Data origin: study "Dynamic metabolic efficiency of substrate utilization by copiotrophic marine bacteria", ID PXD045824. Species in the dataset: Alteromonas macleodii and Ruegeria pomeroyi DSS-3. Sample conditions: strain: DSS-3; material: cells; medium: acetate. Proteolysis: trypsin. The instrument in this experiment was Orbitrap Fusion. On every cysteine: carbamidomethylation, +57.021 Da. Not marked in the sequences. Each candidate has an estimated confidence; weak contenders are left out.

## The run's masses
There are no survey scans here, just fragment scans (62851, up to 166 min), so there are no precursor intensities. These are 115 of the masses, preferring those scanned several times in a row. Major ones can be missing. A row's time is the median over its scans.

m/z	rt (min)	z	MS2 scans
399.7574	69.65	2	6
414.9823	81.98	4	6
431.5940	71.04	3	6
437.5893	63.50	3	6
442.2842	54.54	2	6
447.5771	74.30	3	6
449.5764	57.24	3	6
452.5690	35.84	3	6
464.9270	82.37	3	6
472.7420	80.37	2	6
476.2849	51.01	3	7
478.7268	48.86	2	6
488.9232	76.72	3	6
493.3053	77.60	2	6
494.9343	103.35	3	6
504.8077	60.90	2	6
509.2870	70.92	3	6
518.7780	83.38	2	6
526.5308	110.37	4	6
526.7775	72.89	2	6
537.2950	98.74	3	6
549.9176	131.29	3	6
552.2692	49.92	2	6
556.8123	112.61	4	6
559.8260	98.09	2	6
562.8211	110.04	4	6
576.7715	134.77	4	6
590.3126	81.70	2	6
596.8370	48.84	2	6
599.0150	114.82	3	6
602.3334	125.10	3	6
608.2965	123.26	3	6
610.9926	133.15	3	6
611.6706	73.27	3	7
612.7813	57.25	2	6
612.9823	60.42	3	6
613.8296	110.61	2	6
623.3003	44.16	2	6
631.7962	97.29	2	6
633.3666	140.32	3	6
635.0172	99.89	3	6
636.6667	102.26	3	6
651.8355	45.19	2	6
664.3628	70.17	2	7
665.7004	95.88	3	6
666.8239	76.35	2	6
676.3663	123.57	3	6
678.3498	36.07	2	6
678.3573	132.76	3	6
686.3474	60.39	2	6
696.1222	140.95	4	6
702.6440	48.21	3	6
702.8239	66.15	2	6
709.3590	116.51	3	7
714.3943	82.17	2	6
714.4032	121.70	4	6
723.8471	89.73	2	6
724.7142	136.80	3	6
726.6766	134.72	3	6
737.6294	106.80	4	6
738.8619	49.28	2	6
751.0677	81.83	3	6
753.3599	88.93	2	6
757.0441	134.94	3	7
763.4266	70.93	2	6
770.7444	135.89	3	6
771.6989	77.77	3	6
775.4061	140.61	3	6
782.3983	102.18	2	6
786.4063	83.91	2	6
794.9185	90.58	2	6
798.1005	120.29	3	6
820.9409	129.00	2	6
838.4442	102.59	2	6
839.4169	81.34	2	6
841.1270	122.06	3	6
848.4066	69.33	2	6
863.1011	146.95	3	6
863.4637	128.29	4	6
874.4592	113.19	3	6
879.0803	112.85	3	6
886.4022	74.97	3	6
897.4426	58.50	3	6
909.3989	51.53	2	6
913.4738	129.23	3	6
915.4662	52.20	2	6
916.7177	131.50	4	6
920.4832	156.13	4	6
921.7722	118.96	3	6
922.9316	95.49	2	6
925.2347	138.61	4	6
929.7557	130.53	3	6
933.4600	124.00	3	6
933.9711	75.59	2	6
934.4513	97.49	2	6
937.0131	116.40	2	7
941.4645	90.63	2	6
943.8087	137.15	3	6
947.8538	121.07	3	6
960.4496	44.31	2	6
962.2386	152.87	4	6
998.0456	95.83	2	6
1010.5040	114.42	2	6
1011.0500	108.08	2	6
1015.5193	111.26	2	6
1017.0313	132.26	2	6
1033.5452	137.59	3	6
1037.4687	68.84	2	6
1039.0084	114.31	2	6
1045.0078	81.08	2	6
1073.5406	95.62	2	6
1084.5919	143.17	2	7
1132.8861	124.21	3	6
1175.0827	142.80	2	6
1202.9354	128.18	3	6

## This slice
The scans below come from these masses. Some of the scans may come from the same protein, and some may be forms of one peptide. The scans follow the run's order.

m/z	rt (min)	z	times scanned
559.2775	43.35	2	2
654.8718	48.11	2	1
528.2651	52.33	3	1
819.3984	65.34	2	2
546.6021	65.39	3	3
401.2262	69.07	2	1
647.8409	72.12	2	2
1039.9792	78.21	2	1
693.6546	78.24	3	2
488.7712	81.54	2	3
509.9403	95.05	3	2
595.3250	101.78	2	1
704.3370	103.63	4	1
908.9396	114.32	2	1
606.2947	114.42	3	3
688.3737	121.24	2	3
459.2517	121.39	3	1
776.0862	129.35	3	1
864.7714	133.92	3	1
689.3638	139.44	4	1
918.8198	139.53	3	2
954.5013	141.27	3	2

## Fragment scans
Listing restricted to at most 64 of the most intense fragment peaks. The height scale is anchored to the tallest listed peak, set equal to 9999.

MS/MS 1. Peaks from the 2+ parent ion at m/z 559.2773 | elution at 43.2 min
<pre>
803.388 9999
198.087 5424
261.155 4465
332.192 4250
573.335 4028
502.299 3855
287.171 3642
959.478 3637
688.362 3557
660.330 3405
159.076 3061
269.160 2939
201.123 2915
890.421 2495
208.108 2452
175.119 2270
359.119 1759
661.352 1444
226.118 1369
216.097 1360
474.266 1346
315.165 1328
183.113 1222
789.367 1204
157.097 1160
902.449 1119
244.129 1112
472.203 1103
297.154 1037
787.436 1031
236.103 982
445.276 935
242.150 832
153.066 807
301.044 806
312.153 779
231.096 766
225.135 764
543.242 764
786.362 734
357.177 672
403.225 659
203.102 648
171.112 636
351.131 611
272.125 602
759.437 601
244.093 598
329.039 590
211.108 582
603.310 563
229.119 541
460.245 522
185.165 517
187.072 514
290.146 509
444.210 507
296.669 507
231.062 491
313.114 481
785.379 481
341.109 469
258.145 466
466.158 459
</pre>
Identified fragments:
803.388,y8
198.087,b3-18
261.155,y2
332.192,y3
573.335,y6
502.299,y5
287.171,y6(2+)
959.478,y10
688.362,y7
159.076,b2
359.119,DDAG internal
216.097,b3
315.165,b4
157.097,GV internal
902.449,y9
244.129,y2-17
297.154,b4-18
445.276,y4
242.150,AGL internal
786.362,b9
357.177,DAGL internal
171.112,GL internal
272.125,GVD internal
244.093,DAG internal
187.072,DA internal
231.062,DD internal
785.379,y8-18
258.145,TGV internal
Call: GTGVDDAGLANK
Certainty: 0.99
From: Nicotinate-nucleotide--dimethylbenzimidazole phosphoribosyltransferase (cobT, Q5LTJ1)
Probably mixed in: EVTEGEAIDR, 2+, precursor 559.77. Ions: y1 175.119, b2 229.119, y2 290.146, y4 474.266, y5 603.310, y6 660.330, y7 789.367, y8 890.421

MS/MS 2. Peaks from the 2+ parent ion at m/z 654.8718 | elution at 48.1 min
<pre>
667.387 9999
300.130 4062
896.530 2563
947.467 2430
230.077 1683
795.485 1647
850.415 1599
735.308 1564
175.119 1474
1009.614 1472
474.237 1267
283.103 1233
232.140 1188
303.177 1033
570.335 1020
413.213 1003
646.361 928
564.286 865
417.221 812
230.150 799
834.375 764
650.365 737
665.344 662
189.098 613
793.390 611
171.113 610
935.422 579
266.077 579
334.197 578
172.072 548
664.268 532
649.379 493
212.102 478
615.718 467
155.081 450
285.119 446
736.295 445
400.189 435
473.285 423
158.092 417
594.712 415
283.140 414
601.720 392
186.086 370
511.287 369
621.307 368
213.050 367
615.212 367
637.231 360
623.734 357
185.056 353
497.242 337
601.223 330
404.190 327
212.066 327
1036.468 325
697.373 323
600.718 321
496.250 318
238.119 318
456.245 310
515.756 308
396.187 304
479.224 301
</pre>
Identified fragments:
667.387,y7
300.130,b3
896.530,y9
795.485,y8
175.119,y1
1009.614,y10
283.103,b3-17
232.140,y2
570.335,y6
413.213,b4
646.361,parent-17(2+)
230.150,TK internal
650.365,y7-17
334.197,y7(2+)
172.072,b2
155.081,PG internal
473.285,y5
158.092,y1-17
186.086,GQ internal
496.250,b5-18
396.187,b4-17
Call: NGQLTKPPGALGR
Certainty: 0.99
From: Nicotinate-nucleotide--dimethylbenzimidazole phosphoribosyltransferase (cobT, Q5LTJ1)
Probably mixed in: VATTTVAMEGDGR, 2+, precursor 654.32. Ions: b2 171.113, y4 404.190, y6 664.268, y7 735.308, y8 834.375, y9 935.422, y10 1036.468

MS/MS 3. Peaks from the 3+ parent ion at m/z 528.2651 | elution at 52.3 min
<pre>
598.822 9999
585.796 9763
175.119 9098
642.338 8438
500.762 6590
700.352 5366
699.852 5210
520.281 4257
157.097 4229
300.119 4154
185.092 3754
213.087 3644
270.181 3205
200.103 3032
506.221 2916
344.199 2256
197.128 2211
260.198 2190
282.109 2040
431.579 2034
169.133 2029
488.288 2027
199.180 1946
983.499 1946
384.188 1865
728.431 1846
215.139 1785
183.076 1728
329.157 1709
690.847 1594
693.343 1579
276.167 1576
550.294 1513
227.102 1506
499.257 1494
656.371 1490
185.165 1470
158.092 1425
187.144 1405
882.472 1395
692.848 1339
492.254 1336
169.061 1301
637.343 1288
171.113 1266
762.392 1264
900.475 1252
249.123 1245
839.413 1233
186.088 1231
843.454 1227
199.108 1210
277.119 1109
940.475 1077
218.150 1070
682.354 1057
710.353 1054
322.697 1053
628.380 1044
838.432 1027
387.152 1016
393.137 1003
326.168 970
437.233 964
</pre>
Identified fragments:
598.822,y11(2+)
175.119,y1
642.338,y12(2+)
500.762,y9(2+)
700.352,y13(2+) isotope
699.852,y13(2+)
157.097,a2
300.119,b3
185.092,b2
213.087,PD internal
197.128,PV internal
282.109,b3-18
169.133,PV-28 internal
690.847,y13-18(2+)
550.294,y10(2+)
499.257,y14(3+)
158.092,y1-17
322.697,y5(2+)
387.152,b4
Call: SPDSPVPSGDRELAR
Certainty: 0.99
From: Glycosyltransferase, group 1 (SPO0553, Q5LVZ1)
Probably mixed in: RGDLTLPER, 2+, precursor 528.79. Ions: b3 329.157, b6 656.371, y6 728.431, y7 843.454, b8 882.472, y8 900.475

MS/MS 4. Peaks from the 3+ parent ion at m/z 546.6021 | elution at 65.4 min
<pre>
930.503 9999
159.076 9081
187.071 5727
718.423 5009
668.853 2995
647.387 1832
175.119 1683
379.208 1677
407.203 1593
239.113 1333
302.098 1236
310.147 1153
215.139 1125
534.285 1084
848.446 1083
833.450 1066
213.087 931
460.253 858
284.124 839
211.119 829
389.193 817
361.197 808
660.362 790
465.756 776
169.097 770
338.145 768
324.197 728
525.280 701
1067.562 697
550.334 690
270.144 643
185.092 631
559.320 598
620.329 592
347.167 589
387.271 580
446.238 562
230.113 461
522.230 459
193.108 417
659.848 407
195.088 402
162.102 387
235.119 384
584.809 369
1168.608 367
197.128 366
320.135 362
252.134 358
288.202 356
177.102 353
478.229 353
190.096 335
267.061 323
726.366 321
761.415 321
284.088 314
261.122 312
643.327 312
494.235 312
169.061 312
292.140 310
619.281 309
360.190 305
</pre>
Identified fragments:
930.503,y8
159.076,a2
187.071,b2
718.423,y6
668.853,y12(2+)
647.387,y5
175.119,y1
407.203,PATH internal
239.113,TH internal
302.098,b3
534.285,y9(2+)
833.450,y7
213.087,DP internal
284.124,ADP internal
211.119,TH-28 internal
465.756,y8(2+)
169.097,PA internal
324.197,y5(2+)
525.280,y9-18(2+)
1067.562,y9
550.334,y4
270.144,PAT internal
185.092,DP-28 internal
620.329,y11(2+)
387.271,y3
446.238,y12(3+)
659.848,y12-18(2+)
235.119,HP internal
584.809,y10(2+)
1168.608,y10
252.134,PAT-18 internal
288.202,y2
726.366,y13(2+)
284.088,b3-18
261.122,PY internal
169.061,b2-18
619.281,PATHPD internal
360.190,PYV internal
Call: DADPATHPDAPYVIR
Certainty: 0.99
From: Glutamate--tRNA ligase 2 (gltX2, Q5LRH2)

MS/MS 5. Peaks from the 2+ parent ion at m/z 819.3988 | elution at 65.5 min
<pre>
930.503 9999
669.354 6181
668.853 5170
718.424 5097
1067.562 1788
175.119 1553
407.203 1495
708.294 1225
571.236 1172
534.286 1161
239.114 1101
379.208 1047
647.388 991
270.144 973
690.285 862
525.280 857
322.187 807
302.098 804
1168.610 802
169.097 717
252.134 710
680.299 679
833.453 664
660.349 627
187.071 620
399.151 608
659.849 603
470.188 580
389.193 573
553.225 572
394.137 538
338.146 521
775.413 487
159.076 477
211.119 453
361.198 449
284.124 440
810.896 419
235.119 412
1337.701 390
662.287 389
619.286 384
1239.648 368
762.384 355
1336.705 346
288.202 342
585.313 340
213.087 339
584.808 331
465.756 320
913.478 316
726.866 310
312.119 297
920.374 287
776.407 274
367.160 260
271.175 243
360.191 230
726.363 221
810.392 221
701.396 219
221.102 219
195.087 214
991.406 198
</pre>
The same neutral mass as scan 4, in a different charge state and at about the same time. Recurring here: that scan's y8, y8(2+), y9, y9(2+), y10, y10(2+), y12(2+) and y13(2+).
Identified fragments:
930.503,y8
669.354,y12(2+) isotope
668.853,y12(2+)
718.424,y6
1067.562,y9
175.119,y1
407.203,PATH internal
708.294,b7
571.236,b6
534.286,y9(2+)
239.114,TH internal
647.388,y5
270.144,PAT internal
690.285,b7-18
525.280,y9-18(2+)
302.098,b3
1168.610,y10
169.097,PA internal
252.134,PAT-18 internal
680.299,a7
833.453,y7
660.349,y12-18(2+) isotope
187.071,b2
399.151,b4
659.849,y12-18(2+)
470.188,b5
553.225,b6-18
159.076,a2
211.119,TH-28 internal
284.124,ADP internal
810.896,parent-18(2+) isotope
235.119,HP internal
1337.701,y12 isotope
619.286,PATHPD internal
1239.648,y11
1336.705,y12
288.202,y2
585.313,y10(2+) isotope
213.087,DP internal
584.808,y10(2+)
465.756,y8(2+)
913.478,y8-17
726.866,y13(2+) isotope
920.374,b9
271.175,y2-17
360.191,PYV internal
726.363,y13(2+)
810.392,parent-18(2+)
701.396,y6-17
221.102,TH-18 internal
991.406,b10
Call: DADPATHPDAPYVIR
Certainty: 0.99
From: Glutamate--tRNA ligase 2 (gltX2, Q5LRH2)

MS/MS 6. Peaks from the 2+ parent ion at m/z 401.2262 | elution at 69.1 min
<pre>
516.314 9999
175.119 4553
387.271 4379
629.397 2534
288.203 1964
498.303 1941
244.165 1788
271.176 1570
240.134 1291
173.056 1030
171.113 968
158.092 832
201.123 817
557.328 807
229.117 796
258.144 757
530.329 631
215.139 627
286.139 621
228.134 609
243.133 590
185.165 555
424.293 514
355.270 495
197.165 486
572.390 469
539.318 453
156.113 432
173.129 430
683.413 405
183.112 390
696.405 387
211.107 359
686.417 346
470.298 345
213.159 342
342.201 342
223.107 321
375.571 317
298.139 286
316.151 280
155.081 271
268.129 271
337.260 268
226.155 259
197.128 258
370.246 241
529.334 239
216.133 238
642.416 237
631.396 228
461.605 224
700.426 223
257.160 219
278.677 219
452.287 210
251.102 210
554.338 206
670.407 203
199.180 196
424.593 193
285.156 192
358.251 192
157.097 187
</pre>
Identified fragments:
516.314,y4
175.119,y1
387.271,y3
629.397,y5
288.203,y2
498.303,y4-18
271.176,y2-17
173.056,b2
171.113,GL internal
158.092,y1-17
201.123,EV-28 internal
229.117,EV internal
258.144,a3
215.139,LE-28 internal
286.139,b3
243.133,LE internal
185.165,VL-28 internal
211.107,EV-18 internal
686.417,y6
213.159,VL internal
342.201,LEV internal
268.129,b3-18
370.246,y3-17
Call: DGLEVLR
Certainty: 0.99
From: Nicotinate-nucleotide--dimethylbenzimidazole phosphoribosyltransferase (cobT, Q5LTJ1)

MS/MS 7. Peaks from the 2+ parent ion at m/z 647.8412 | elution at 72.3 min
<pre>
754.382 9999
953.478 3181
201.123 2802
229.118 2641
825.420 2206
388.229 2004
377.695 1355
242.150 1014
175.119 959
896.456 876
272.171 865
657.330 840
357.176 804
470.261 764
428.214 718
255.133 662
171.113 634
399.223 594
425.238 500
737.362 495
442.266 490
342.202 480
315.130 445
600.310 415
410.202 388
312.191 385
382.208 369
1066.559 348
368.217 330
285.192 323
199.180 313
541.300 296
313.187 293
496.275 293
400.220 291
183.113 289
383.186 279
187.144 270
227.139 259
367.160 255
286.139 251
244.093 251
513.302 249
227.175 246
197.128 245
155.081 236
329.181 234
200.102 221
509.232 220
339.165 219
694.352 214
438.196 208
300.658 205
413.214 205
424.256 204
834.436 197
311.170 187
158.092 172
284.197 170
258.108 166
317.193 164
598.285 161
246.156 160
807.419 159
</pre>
Identified fragments:
754.382,y8
953.478,y11
201.123,a2
229.118,b2
825.420,y9
388.229,y4
377.695,y8(2+)
242.150,LGA internal
175.119,y1
896.456,y10
657.330,y7
470.261,b5
171.113,LG internal
399.223,b4
737.362,y8-17
442.266,a5
342.202,b3
600.310,y6
1066.559,y12
199.180,LL-28 internal
541.300,b6
313.187,LGAA internal
367.160,PGPD internal
513.302,a6
227.175,LL internal
155.081,PG internal
200.102,GAA internal
509.232,PGPDAA internal
438.196,PGPDA internal
413.214,y9(2+)
158.092,y1-17
284.197,LLG internal
258.108,DAA internal
317.193,y3
246.156,y2
Call: DLLGAAPGPDAAAR
Certainty: 0.99
From: Nicotinate-nucleotide--dimethylbenzimidazole phosphoribosyltransferase (cobT, Q5LTJ1)

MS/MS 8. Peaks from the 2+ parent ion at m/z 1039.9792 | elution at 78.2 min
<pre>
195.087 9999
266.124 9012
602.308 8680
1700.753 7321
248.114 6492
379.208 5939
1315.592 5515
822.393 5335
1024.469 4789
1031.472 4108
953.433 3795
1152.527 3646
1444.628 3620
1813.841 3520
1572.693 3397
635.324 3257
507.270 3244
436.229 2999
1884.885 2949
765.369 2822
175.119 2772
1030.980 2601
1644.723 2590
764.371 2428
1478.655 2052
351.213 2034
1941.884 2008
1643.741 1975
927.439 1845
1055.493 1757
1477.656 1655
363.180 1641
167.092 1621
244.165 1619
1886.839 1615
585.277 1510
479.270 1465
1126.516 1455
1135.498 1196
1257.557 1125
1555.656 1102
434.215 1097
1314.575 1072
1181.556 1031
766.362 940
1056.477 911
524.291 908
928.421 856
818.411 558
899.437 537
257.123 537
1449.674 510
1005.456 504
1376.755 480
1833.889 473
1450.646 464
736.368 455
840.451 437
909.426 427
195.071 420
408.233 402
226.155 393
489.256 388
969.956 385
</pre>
Identified fragments:
195.087,b2
266.124,b3
602.308,y6
1700.753,y16
248.114,b3-18
379.208,b4
1315.592,y12
822.393,y8
1024.469,y10
1031.472,parent-17(2+)
953.433,y9
1152.527,y11
1444.628,y13
1813.841,y17
1572.693,y14
635.324,b7
507.270,b6
436.229,b5
1884.885,y18
765.369,y7
175.119,y1
1030.980,parent-18(2+)
764.371,b8
1478.655,b14 isotope
351.213,a4
1941.884,y19
1643.741,y15
927.439,b9
1055.493,b10
1477.656,b14
363.180,y3
167.092,a2
1886.839,b19-18
585.277,y6-17
479.270,a6
1126.516,b11
1135.498,y11-17
1257.557,b12
1555.656,y14-17
434.215,y4
1314.575,b13
899.437,a9
257.123,GAQ internal
736.368,a8
909.426,b9-18
408.233,a5
489.256,b6-18
Call: HGALGAQEYQAMGYPAAGMR
Certainty: 0.99
From: Glutamate--tRNA ligase 2 (gltX2, Q5LRH2)

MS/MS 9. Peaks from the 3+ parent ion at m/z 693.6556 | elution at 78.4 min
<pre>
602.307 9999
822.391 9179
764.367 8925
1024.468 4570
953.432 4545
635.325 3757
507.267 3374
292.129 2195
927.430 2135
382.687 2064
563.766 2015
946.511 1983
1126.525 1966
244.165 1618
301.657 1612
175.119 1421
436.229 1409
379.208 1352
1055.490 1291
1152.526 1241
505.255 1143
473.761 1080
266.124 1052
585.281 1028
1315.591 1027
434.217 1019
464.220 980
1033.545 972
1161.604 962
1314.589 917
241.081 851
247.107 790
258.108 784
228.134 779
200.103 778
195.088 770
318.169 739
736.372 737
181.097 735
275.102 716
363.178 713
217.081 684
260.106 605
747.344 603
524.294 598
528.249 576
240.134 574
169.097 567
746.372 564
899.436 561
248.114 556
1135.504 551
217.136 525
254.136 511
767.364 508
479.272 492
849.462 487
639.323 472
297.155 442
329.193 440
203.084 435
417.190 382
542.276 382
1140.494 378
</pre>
The same neutral mass as scan 8, at another charge and at about the same time. The peaks in common include that scan's y3, y4, y6, y8, y9, y10, y11 and y12.
Identified fragments:
602.307,y6
822.391,y8
764.367,b8
1024.468,y10
953.432,y9
635.325,b7
507.267,b6
292.129,YQ internal
927.430,b9
382.687,b8(2+)
563.766,b11(2+)
1126.525,b11
301.657,y6(2+)
175.119,y1
436.229,b5
379.208,b4
1055.490,b10
1152.526,y11
505.255,y5
266.124,b3
585.281,y6-17
1315.591,y12
434.217,y4
464.220,b9(2+)
1314.589,b13
258.108,QE internal
200.103,AQ internal
195.088,b2
318.169,b7(2+)
736.372,a8
363.178,y3
260.106,AMG internal
747.344,b8-17
528.249,b10(2+)
240.134,PAA internal
169.097,PA internal
899.436,a9
248.114,b3-18
1135.504,y11-17
254.136,b6(2+)
479.272,a6
297.155,PAAG internal
203.084,AM internal
417.190,y4-17
Call: HGALGAQEYQAMGYPAAGMR
Certainty: 0.99
From: Glutamate--tRNA ligase 2 (gltX2, Q5LRH2)

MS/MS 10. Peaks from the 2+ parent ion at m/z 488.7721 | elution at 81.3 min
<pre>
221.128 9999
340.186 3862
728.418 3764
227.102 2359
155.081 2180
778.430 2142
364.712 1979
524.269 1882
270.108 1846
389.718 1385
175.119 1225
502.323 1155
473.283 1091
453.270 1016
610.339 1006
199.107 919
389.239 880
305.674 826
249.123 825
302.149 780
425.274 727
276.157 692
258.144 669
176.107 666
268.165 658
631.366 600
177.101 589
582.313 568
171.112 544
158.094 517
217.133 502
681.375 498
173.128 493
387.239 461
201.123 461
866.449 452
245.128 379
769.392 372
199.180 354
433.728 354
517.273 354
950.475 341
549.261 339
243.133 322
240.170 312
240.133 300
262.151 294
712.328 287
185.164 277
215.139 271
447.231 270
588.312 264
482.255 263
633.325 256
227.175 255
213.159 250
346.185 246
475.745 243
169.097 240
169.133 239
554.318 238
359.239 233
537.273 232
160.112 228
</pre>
Identified fragments:
221.128,a2
340.186,PEL internal
728.418,y6
364.712,y6(2+)
502.323,y4
453.270,PELI internal
389.239,y3
249.123,b2
276.157,y2
258.144,y2-18
631.366,y5
582.313,PELIE internal
Call: TFPELIEK
Certainty: 0.50
Other candidates: TFPELLEK (confidence 0.50)
Mass alone cannot separate the I and L versions.
From: Glutamate--tRNA ligase 2 (gltX2, Q5LRH2)
Probably mixed in: FPGLPGDPAHNLAR, 3+, precursor 487.92. Ions: y1 175.119, b2 245.128, b3 302.149, y3 359.239, y4 473.283, y5 610.339, y6 681.375, y7 778.430, y9 950.475

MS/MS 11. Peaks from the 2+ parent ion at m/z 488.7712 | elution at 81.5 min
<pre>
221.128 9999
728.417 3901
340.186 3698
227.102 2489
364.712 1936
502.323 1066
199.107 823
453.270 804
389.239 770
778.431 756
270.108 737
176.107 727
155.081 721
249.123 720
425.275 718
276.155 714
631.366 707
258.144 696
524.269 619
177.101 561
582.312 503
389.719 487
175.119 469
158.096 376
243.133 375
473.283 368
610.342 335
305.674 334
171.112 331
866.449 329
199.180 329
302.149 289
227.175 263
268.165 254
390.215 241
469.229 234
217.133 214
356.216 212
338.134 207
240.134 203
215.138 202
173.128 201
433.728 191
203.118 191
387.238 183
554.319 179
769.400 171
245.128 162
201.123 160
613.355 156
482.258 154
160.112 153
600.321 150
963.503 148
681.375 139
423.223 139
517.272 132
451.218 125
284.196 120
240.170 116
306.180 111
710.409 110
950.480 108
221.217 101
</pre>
Identified fragments:
221.128,a2
728.417,y6
340.186,PEL internal
227.102,PE internal
364.712,y6(2+)
502.323,y4
199.107,PE-28 internal
453.270,PELI internal
389.239,y3
249.123,b2
276.155,y2
631.366,y5
258.144,y2-18
582.312,PELIE internal
243.133,EL internal
199.180,LI-28 internal
227.175,LI internal
217.133,FP-28 internal
356.216,ELI internal
215.138,EL-28 internal
245.128,FP internal
613.355,y5-18
710.409,y6-18
Call: TFPELIEK
Certainty: 0.50
Other candidates: TFPELLEK (confidence 0.50)
Mass alone cannot separate the I and L versions.
From: Glutamate--tRNA ligase 2 (gltX2, Q5LRH2)

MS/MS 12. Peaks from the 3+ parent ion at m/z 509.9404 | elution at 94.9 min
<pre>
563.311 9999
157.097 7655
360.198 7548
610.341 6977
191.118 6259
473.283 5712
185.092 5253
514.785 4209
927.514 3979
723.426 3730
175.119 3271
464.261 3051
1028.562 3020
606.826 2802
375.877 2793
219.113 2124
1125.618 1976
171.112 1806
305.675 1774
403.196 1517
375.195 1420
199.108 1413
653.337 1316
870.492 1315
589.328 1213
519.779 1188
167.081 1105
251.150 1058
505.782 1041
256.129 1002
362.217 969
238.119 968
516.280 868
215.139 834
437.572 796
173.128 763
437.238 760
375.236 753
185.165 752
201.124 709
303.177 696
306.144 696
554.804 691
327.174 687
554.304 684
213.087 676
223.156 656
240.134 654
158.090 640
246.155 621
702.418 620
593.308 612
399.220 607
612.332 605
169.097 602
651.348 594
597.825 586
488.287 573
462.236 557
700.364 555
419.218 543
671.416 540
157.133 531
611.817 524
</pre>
Identified fragments:
563.311,y11(2+)
157.097,PS-28 internal
360.198,y4
610.341,y6
191.118,a2
473.283,y5
185.092,PS internal
514.785,y10(2+)
927.514,y9
723.426,y7
175.119,y1
464.261,y9(2+)
1028.562,y10
606.826,y12(2+)
219.113,b2
1125.618,y11
171.112,IG internal
305.675,y6(2+)
403.196,b4
199.108,PT internal
653.337,PTGFLH internal
870.492,y8
167.081,PS-18 internal
251.150,LH internal
505.782,y10-18(2+)
256.129,APS internal
362.217,y7(2+)
238.119,APS-18 internal
516.280,PTGFL internal
437.572,y13(3+) isotope
437.238,y13(3+)
303.177,y3
306.144,TGF internal
554.804,y11-18(2+) isotope
554.304,y11-18(2+)
223.156,LH-28 internal
158.090,y1-17
246.155,y2
593.308,y6-17
169.097,AP internal
597.825,y12-18(2+)
Call: FAPSPTGFLHIGGAR
Certainty: 0.99
From: Glutamate--tRNA ligase 2 (gltX2, Q5LRH2)

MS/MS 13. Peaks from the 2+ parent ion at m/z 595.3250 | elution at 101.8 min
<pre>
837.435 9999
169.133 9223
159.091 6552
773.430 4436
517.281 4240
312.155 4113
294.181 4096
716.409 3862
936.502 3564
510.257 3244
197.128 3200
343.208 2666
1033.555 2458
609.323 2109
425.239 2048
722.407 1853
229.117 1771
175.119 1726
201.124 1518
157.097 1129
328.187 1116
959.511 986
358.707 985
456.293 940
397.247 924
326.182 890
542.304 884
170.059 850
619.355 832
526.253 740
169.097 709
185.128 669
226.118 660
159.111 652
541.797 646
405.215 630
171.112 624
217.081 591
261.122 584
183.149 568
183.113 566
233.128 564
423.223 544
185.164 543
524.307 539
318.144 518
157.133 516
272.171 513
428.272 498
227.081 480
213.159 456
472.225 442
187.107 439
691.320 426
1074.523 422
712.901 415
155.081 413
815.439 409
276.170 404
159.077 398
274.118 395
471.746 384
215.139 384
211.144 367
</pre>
Identified fragments:
837.435,y7
517.281,y9(2+)
312.155,PVD internal
294.181,y2
936.502,y8
510.257,y4
1033.555,y9
609.323,y5
425.239,PVDL internal
722.407,y6
157.097,b2
328.187,VDL internal
405.215,y3-18
423.223,y3
524.307,PVDLV internal
276.170,y2-18
Call: GVPVDLVSEFK
Certainty: 0.99
From: Glycosyltransferase, group 1 (SPO0553, Q5LVZ1)

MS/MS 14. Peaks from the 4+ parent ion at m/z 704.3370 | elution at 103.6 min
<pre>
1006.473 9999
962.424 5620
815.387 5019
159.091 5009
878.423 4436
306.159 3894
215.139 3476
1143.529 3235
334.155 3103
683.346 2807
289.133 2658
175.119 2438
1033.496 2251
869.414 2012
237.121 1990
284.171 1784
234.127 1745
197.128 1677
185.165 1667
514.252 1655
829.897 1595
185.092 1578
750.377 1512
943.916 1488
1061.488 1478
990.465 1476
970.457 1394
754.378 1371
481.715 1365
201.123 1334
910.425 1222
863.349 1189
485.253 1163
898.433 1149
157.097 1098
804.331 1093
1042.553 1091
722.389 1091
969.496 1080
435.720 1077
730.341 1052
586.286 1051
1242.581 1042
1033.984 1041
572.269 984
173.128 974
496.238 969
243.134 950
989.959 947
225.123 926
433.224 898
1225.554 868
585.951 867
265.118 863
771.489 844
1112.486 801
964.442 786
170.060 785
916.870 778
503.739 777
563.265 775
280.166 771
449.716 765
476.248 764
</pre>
Identified fragments:
159.091,imm W
306.159,a2
334.155,b2
683.346,y7
1033.496,y19(2+)
869.414,y9
284.171,y2
990.465,y18(2+) isotope
970.457,y10
754.378,y8
989.959,y18(2+)
433.224,b3
964.442,b16-17(2+)
Call: WFVLSDSPPERDVEWTDAGAEAAHK picked at isotope +1
Certainty: 0.90
From: Leucine--tRNA ligase (leuS, Q5LMY0)

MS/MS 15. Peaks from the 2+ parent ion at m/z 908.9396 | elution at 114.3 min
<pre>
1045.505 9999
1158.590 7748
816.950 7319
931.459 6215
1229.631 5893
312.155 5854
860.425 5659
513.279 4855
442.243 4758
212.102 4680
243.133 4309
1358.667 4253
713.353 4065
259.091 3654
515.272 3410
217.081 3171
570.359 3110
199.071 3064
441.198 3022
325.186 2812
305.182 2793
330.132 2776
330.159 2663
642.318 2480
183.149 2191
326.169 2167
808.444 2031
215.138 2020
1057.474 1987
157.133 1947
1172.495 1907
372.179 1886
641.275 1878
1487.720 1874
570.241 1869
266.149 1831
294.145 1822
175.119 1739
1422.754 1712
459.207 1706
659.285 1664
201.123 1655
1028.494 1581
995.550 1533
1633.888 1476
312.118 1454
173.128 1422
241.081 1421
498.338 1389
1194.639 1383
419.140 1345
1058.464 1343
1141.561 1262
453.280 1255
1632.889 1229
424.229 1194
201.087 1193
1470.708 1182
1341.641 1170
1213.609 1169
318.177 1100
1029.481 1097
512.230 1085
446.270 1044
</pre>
Identified fragments:
1045.505,y10
1158.590,y11
931.459,y9
1229.631,y12
312.155,b3-18
860.425,y8
513.279,y5
442.243,y4
243.133,LE internal
1358.667,y13
713.353,y7
259.091,EE internal
217.081,b2
199.071,b2-18
441.198,b4-18
305.182,y3
642.318,y6
215.138,LE-28 internal
372.179,LEE internal
641.275,b6-18
1487.720,y14
570.241,b5-18
459.207,b4
659.285,b6
201.123,SL internal
1028.494,y10-17
173.128,SL-28 internal
241.081,EE-18 internal
1141.561,y11-17
424.229,y4-18
201.087,EA internal
1470.708,y14-17
1341.641,y13-17
Call: ESLEEALNAFAEAHGTK
Certainty: 0.99
From: Glutamate--tRNA ligase 2 (gltX2, Q5LRH2)

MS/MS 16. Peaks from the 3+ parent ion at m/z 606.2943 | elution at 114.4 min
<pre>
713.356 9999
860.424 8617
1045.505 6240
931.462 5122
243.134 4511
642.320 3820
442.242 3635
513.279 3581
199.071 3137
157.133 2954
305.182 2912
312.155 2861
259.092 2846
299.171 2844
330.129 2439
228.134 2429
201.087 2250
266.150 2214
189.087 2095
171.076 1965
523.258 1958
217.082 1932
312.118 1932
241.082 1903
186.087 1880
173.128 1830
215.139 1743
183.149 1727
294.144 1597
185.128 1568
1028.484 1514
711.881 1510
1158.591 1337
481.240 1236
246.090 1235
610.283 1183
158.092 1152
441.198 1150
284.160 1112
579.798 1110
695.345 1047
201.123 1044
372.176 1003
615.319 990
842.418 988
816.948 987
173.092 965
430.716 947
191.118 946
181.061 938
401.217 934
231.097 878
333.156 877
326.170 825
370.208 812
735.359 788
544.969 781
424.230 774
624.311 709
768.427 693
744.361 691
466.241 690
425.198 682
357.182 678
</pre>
Same neutral mass as scan 15, in a different charge state and at about the same time. Shared peaks include that scan's y4, y5, y6, y7, y8, y9, y10 and y11.
Identified fragments:
713.356,y7
860.424,y8
1045.505,y10
931.462,y9
243.134,LE internal
642.320,y6
442.242,y4
513.279,y5
199.071,b2-18
157.133,AL-28 internal
305.182,y3
312.155,b3-18
259.092,EE internal
299.171,ALN internal
330.129,EEA internal
228.134,LN internal
201.087,EA internal
189.087,a2
523.258,y10(2+)
217.082,b2
312.118,EEA-18 internal
241.082,EE-18 internal
186.087,NA internal
173.128,SL-28 internal
215.139,LE-28 internal
185.128,AL internal
1028.484,y10-17
1158.591,y11
158.092,NA-28 internal
441.198,b4-18
579.798,y11(2+)
695.345,y7-18
201.123,SL internal
372.176,LEE internal
615.319,y12(2+)
842.418,y8-18
173.092,EA-28 internal
430.716,y8(2+)
231.097,EE-28 internal
333.156,NAF internal
370.208,ALNA internal
735.359,y14-18(2+)
424.230,y4-18
624.311,y6-18
744.361,y14(2+)
357.182,y7(2+)
Call: ESLEEALNAFAEAHGTK
Certainty: 0.99
From: Glutamate--tRNA ligase 2 (gltX2, Q5LRH2)

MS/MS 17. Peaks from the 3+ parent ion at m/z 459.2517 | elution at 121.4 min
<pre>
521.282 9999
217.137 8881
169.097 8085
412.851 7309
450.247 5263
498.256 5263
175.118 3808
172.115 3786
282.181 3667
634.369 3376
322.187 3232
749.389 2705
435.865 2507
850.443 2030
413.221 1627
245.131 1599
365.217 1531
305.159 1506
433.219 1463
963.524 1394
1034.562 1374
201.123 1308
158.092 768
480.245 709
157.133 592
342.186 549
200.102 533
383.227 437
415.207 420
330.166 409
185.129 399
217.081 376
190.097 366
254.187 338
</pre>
Identified fragments:
521.282,y4
217.137,a2
169.097,PA internal
450.247,y3
498.256,PALTD internal
175.118,y1
282.181,LPA internal
634.369,y5
322.187,y2
749.389,y6
850.443,y7
413.221,b4
245.131,b2
305.159,y2-17
433.219,y3-17
963.524,y8
1034.562,y9
158.092,y1-17
157.133,AL-28 internal
342.186,b3
200.102,AQ internal
383.227,PALT internal
330.166,LTD internal
185.129,AL internal
217.081,TD internal
Call: MLPALTDLAQFR
Certainty: 0.99
From: Nicotinate-nucleotide--dimethylbenzimidazole phosphoribosyltransferase (cobT, Q5LTJ1)

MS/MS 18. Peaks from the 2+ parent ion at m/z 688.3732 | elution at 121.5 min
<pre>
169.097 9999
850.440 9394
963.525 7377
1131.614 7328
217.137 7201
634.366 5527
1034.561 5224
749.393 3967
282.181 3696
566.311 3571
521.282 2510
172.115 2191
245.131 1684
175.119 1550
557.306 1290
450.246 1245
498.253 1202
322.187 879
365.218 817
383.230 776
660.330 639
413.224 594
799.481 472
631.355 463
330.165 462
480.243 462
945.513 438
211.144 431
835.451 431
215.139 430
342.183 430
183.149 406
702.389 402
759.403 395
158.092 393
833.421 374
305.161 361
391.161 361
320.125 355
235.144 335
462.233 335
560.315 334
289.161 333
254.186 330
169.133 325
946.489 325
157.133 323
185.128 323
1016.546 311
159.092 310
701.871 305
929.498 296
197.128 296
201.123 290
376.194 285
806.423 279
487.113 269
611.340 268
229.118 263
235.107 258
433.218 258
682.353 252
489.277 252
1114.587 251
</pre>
Same neutral mass as scan 17, in a different charge state and at about the same time. The peaks in common include that scan's y2, y3, y4, y5, y6, y7, y8 and y9.
Identified fragments:
169.097,PA internal
850.440,y7
963.525,y8
1131.614,y10
217.137,a2
634.366,y5
1034.561,y9
749.393,y6
282.181,LPA internal
566.311,y10(2+)
521.282,y4
245.131,b2
175.119,y1
557.306,y10-18(2+)
450.246,y3
498.253,PALTD internal
322.187,y2
383.230,PALT internal
413.224,b4
330.165,LTD internal
945.513,y8-18
211.144,LP internal
215.139,LT internal
342.183,b3
183.149,LP-28 internal
158.092,y1-17
833.421,y7-17
305.161,y2-17
946.489,y8-17
157.133,AL-28 internal
185.128,AL internal
1016.546,y9-18
197.128,LT-18 internal
201.123,DL-28 internal
611.340,PALTDL internal
229.118,DL internal
433.218,y3-17
1114.587,y10-17
Call: MLPALTDLAQFR
Certainty: 0.99
From: Nicotinate-nucleotide--dimethylbenzimidazole phosphoribosyltransferase (cobT, Q5LTJ1)

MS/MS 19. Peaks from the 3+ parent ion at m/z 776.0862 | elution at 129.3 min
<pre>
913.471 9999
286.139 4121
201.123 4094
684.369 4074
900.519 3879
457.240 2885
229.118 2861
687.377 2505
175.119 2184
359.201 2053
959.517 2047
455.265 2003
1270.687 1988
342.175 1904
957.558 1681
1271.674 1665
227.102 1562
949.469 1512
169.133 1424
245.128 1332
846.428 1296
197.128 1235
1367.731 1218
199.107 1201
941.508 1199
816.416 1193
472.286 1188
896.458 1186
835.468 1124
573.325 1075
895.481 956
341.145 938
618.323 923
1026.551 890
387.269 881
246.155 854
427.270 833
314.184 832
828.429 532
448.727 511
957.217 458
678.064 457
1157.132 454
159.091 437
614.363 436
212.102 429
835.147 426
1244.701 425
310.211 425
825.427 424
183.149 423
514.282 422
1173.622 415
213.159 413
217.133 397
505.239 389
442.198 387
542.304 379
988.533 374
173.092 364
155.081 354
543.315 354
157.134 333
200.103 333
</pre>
Identified fragments:
913.471,y8
201.123,VE-28 internal
684.369,y12(2+)
457.240,y8(2+)
229.118,VE internal
687.377,y6
175.119,y1
359.201,y3
959.517,b9
455.265,y4-17
1270.687,y11
342.175,y3-17
227.102,PE internal
245.128,PF internal
846.428,b8
1367.731,y12
199.107,PE-28 internal
941.508,b9-18
816.416,y7
472.286,y4
341.145,PEN internal
618.323,b6
1026.551,y9
828.429,b8-18
448.727,y8-17(2+)
1173.622,y10
213.159,LV internal
217.133,PF-28 internal
505.239,b5
200.103,QA internal
Call: FGTQALVELPPFLPENTLPSR
Certainty: 0.99
From: Glycosyltransferase, group 1 (SPO0553, Q5LVZ1)

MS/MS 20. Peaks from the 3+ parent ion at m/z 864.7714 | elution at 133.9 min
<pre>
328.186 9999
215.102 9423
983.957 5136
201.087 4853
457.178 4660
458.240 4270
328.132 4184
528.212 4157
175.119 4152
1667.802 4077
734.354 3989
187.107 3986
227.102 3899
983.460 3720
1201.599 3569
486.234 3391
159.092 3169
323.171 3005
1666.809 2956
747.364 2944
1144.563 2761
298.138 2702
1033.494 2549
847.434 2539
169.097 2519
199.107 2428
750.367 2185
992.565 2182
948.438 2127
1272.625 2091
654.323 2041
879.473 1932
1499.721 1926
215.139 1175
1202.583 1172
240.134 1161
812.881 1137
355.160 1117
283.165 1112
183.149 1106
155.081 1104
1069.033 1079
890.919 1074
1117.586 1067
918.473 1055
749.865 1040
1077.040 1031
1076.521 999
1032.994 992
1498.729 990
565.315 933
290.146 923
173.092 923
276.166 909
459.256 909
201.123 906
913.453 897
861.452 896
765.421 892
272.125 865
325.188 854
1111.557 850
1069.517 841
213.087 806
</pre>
Identified fragments:
328.186,b3
215.102,b2
175.119,y1
1667.802,y16 isotope
734.354,y6
187.107,a2
1201.599,y11
486.234,PGPAY internal
323.171,PGPA internal
1666.809,y16
1144.563,y10
298.138,APE internal
847.434,y7
1272.625,y12
355.160,PEAG internal
918.473,y8
749.865,y14(2+)
1076.521,y21(2+)
1498.729,y14
290.146,y2
Call: DVLLPGPAYPAPEAGPEALAEMIDR
Certainty: 0.99
From: Glycosyltransferase, group 1 (SPO0553, Q5LVZ1)

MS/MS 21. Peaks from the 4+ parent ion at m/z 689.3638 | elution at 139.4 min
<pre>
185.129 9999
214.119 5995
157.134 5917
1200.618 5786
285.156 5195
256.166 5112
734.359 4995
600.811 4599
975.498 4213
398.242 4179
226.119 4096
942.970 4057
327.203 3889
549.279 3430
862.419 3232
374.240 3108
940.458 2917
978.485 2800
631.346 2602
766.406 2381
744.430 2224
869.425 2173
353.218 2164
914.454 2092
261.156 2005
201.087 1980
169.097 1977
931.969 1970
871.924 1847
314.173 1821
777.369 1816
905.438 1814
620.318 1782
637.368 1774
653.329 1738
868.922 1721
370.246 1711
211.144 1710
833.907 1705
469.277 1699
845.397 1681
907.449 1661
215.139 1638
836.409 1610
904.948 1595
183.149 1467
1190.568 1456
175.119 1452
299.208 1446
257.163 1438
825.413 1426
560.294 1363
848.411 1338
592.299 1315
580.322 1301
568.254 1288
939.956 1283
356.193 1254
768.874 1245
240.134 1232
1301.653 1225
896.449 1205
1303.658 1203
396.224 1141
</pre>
Identified fragments:
214.119,b3
1200.618,y10
285.156,b4
256.166,AAL internal
734.359,y6
600.811,y10(2+)
975.498,y8
398.242,b5
327.203,AAAL internal
549.279,y4
862.419,y7
914.454,b11
314.173,LAE internal
620.318,y5
637.368,b8-18
370.246,a5
469.277,b6
845.397,y7-17
175.119,y1
257.163,a4
592.299,y10-17(2+)
356.193,LQN internal
1301.653,y11
896.449,b11-18
Call: AAAALASVSDGILAELTPQLQNASWTR
Certainty: 0.99
From: Glutamate--tRNA ligase 2 (gltX2, Q5LRH2)

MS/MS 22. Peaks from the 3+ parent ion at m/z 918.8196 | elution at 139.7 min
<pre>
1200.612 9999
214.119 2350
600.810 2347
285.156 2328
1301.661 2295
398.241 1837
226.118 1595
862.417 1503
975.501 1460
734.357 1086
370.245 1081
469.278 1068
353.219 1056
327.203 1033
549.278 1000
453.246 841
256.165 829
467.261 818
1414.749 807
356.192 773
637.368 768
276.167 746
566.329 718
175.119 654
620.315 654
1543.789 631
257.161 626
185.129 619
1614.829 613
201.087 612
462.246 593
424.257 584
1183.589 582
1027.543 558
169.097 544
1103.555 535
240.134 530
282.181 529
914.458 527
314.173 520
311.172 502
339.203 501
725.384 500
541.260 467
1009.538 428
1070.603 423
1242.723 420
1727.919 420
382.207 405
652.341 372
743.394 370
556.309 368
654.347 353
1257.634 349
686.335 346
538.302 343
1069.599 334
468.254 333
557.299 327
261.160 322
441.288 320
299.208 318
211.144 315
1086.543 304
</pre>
Same neutral mass as scan 21, in a different charge state and at about the same time. The peaks in common include scan 21's y4, y5, y6, y7, y8, y10, y10(2+) and y11.
Identified fragments:
1200.612,y10
214.119,b3
600.810,y10(2+)
285.156,b4
1301.661,y11
398.241,b5
226.118,PQ internal
862.417,y7
975.501,y8
734.357,y6
370.245,a5
469.278,b6
327.203,AAAL internal
549.278,y4
256.165,AAL internal
467.261,PQLQ internal
1414.749,y12
356.192,LQN internal
637.368,b8-18
276.167,y2
175.119,y1
620.315,y5
1543.789,y13
257.161,a4
185.129,AL internal
1614.829,y14
201.087,AE internal
462.246,y3
1183.589,y10-17
1027.543,b12
1103.555,y9
914.458,b11
314.173,LAE internal
339.203,PQL internal
1009.538,b12-18
1727.919,y15
652.341,PQLQNA internal
556.309,b7
538.302,b7-18
1086.543,y9-17
Call: AAAALASVSDGILAELTPQLQNASWTR
Certainty: 0.99
From: Glutamate--tRNA ligase 2 (gltX2, Q5LRH2)

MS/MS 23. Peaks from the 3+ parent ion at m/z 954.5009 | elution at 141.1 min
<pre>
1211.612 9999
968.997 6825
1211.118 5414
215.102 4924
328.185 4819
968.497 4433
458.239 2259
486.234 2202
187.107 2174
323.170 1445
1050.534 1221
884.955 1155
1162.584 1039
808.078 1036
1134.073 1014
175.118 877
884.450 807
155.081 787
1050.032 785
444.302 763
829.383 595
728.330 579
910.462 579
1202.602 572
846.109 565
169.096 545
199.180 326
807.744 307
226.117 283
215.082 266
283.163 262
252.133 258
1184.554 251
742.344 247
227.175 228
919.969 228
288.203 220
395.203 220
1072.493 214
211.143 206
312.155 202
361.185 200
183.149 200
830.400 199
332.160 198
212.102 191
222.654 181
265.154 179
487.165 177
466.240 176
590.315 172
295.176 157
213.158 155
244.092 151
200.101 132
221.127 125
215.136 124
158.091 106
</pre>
Compared with scan 20, this peptide measures about 269.19 Da heavier. Shared peaks include scan 20's b2, b3 and y1. Shifted by that mass, divided by the ion's charge: scan 20's y14(2+) to 884.450 (y16(2+) here), y21(2+) to 1211.118 (y23(2+) here).
Identified fragments:
1211.612,y23(2+) isotope
968.997,y18(2+) isotope
1211.118,y23(2+)
215.102,b2
328.185,b3
968.497,y18(2+)
458.239,y7-17(2+)
486.234,PGPAY internal
187.107,a2
323.170,PGPA internal
1050.534,y19(2+) isotope
884.955,y16(2+) isotope
1162.584,y22(2+)
1134.073,y21(2+)
175.118,y1
884.450,y16(2+)
155.081,PG internal
1050.032,y19(2+)
444.302,y3
1202.602,y23-17(2+)
169.096,PA internal
199.180,LL-28 internal
226.117,GPA internal
252.133,PGP internal
227.175,LL internal
919.969,y17(2+)
288.203,y2
211.143,LP internal
183.149,LP-28 internal
332.160,PAY internal
222.654,y3(2+)
213.158,VL internal
158.091,y1-17
Call: DVLLPGPAYPAPEAGPEALAEMIDRLR
Certainty: 0.90
From: Glycosyltransferase, group 1 (SPO0553, Q5LVZ1)

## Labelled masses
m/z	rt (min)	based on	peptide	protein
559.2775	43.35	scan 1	GTGVDDAGLANK	cobT
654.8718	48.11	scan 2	NGQLTKPPGALGR	cobT
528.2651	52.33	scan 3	SPDSPVPSGDRELAR	Glycosyltransferase, group 1 (Q5LVZ1)
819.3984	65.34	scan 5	DADPATHPDAPYVIR	gltX2
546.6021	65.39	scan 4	DADPATHPDAPYVIR	gltX2
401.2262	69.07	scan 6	DGLEVLR	cobT
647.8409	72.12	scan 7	DLLGAAPGPDAAAR	cobT
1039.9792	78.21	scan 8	HGALGAQEYQAMGYPAAGMR	gltX2
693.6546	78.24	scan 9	HGALGAQEYQAMGYPAAGMR	gltX2
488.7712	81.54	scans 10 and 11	TFPELIEK (I or L uncertain)	gltX2
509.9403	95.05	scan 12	FAPSPTGFLHIGGAR	gltX2
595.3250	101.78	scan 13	GVPVDLVSEFK	Glycosyltransferase, group 1 (Q5LVZ1)
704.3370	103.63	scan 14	WFVLSDSPPERDVEWTDAGAEAAHK picked at isotope +1	leuS
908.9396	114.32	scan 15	ESLEEALNAFAEAHGTK	gltX2
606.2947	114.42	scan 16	ESLEEALNAFAEAHGTK	gltX2
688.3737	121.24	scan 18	MLPALTDLAQFR	cobT
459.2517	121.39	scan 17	MLPALTDLAQFR	cobT
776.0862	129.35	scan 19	FGTQALVELPPFLPENTLPSR	Glycosyltransferase, group 1 (Q5LVZ1)
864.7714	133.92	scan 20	DVLLPGPAYPAPEAGPEALAEMIDR	Glycosyltransferase, group 1 (Q5LVZ1)
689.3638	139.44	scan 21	AAAALASVSDGILAELTPQLQNASWTR	gltX2
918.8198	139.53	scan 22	AAAALASVSDGILAELTPQLQNASWTR	gltX2
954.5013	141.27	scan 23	DVLLPGPAYPAPEAGPEALAEMIDRLR	Glycosyltransferase, group 1 (Q5LVZ1)

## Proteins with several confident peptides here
- Scans 1, 2, 6, 7, 17 and 18: 5 peptides of Nicotinate-nucleotide--dimethylbenzimidazole phosphoribosyltransferase (cobT, Q5LTJ1). These scans cover residues 1-26, 33-45, 191-202 and 217-223 of its 336 residues.
- Scans 3, 13, 19, 20 and 23: 5 peptides of Glycosyltransferase, group 1 (SPO0553, Q5LVZ1). These scans cover residues 12-26, 36-46, 156-176 and 291-317 of its 359 residues.
- Scans 4, 5, 8, 9, 10, 11, 12, 15, 16, 21 and 22: 6 peptides of Glutamate--tRNA ligase 2 (gltX2, Q5LRH2). These scans cover residues 9-23, 129-143, 244-263, 358-365 and 381-424 of its 468 residues.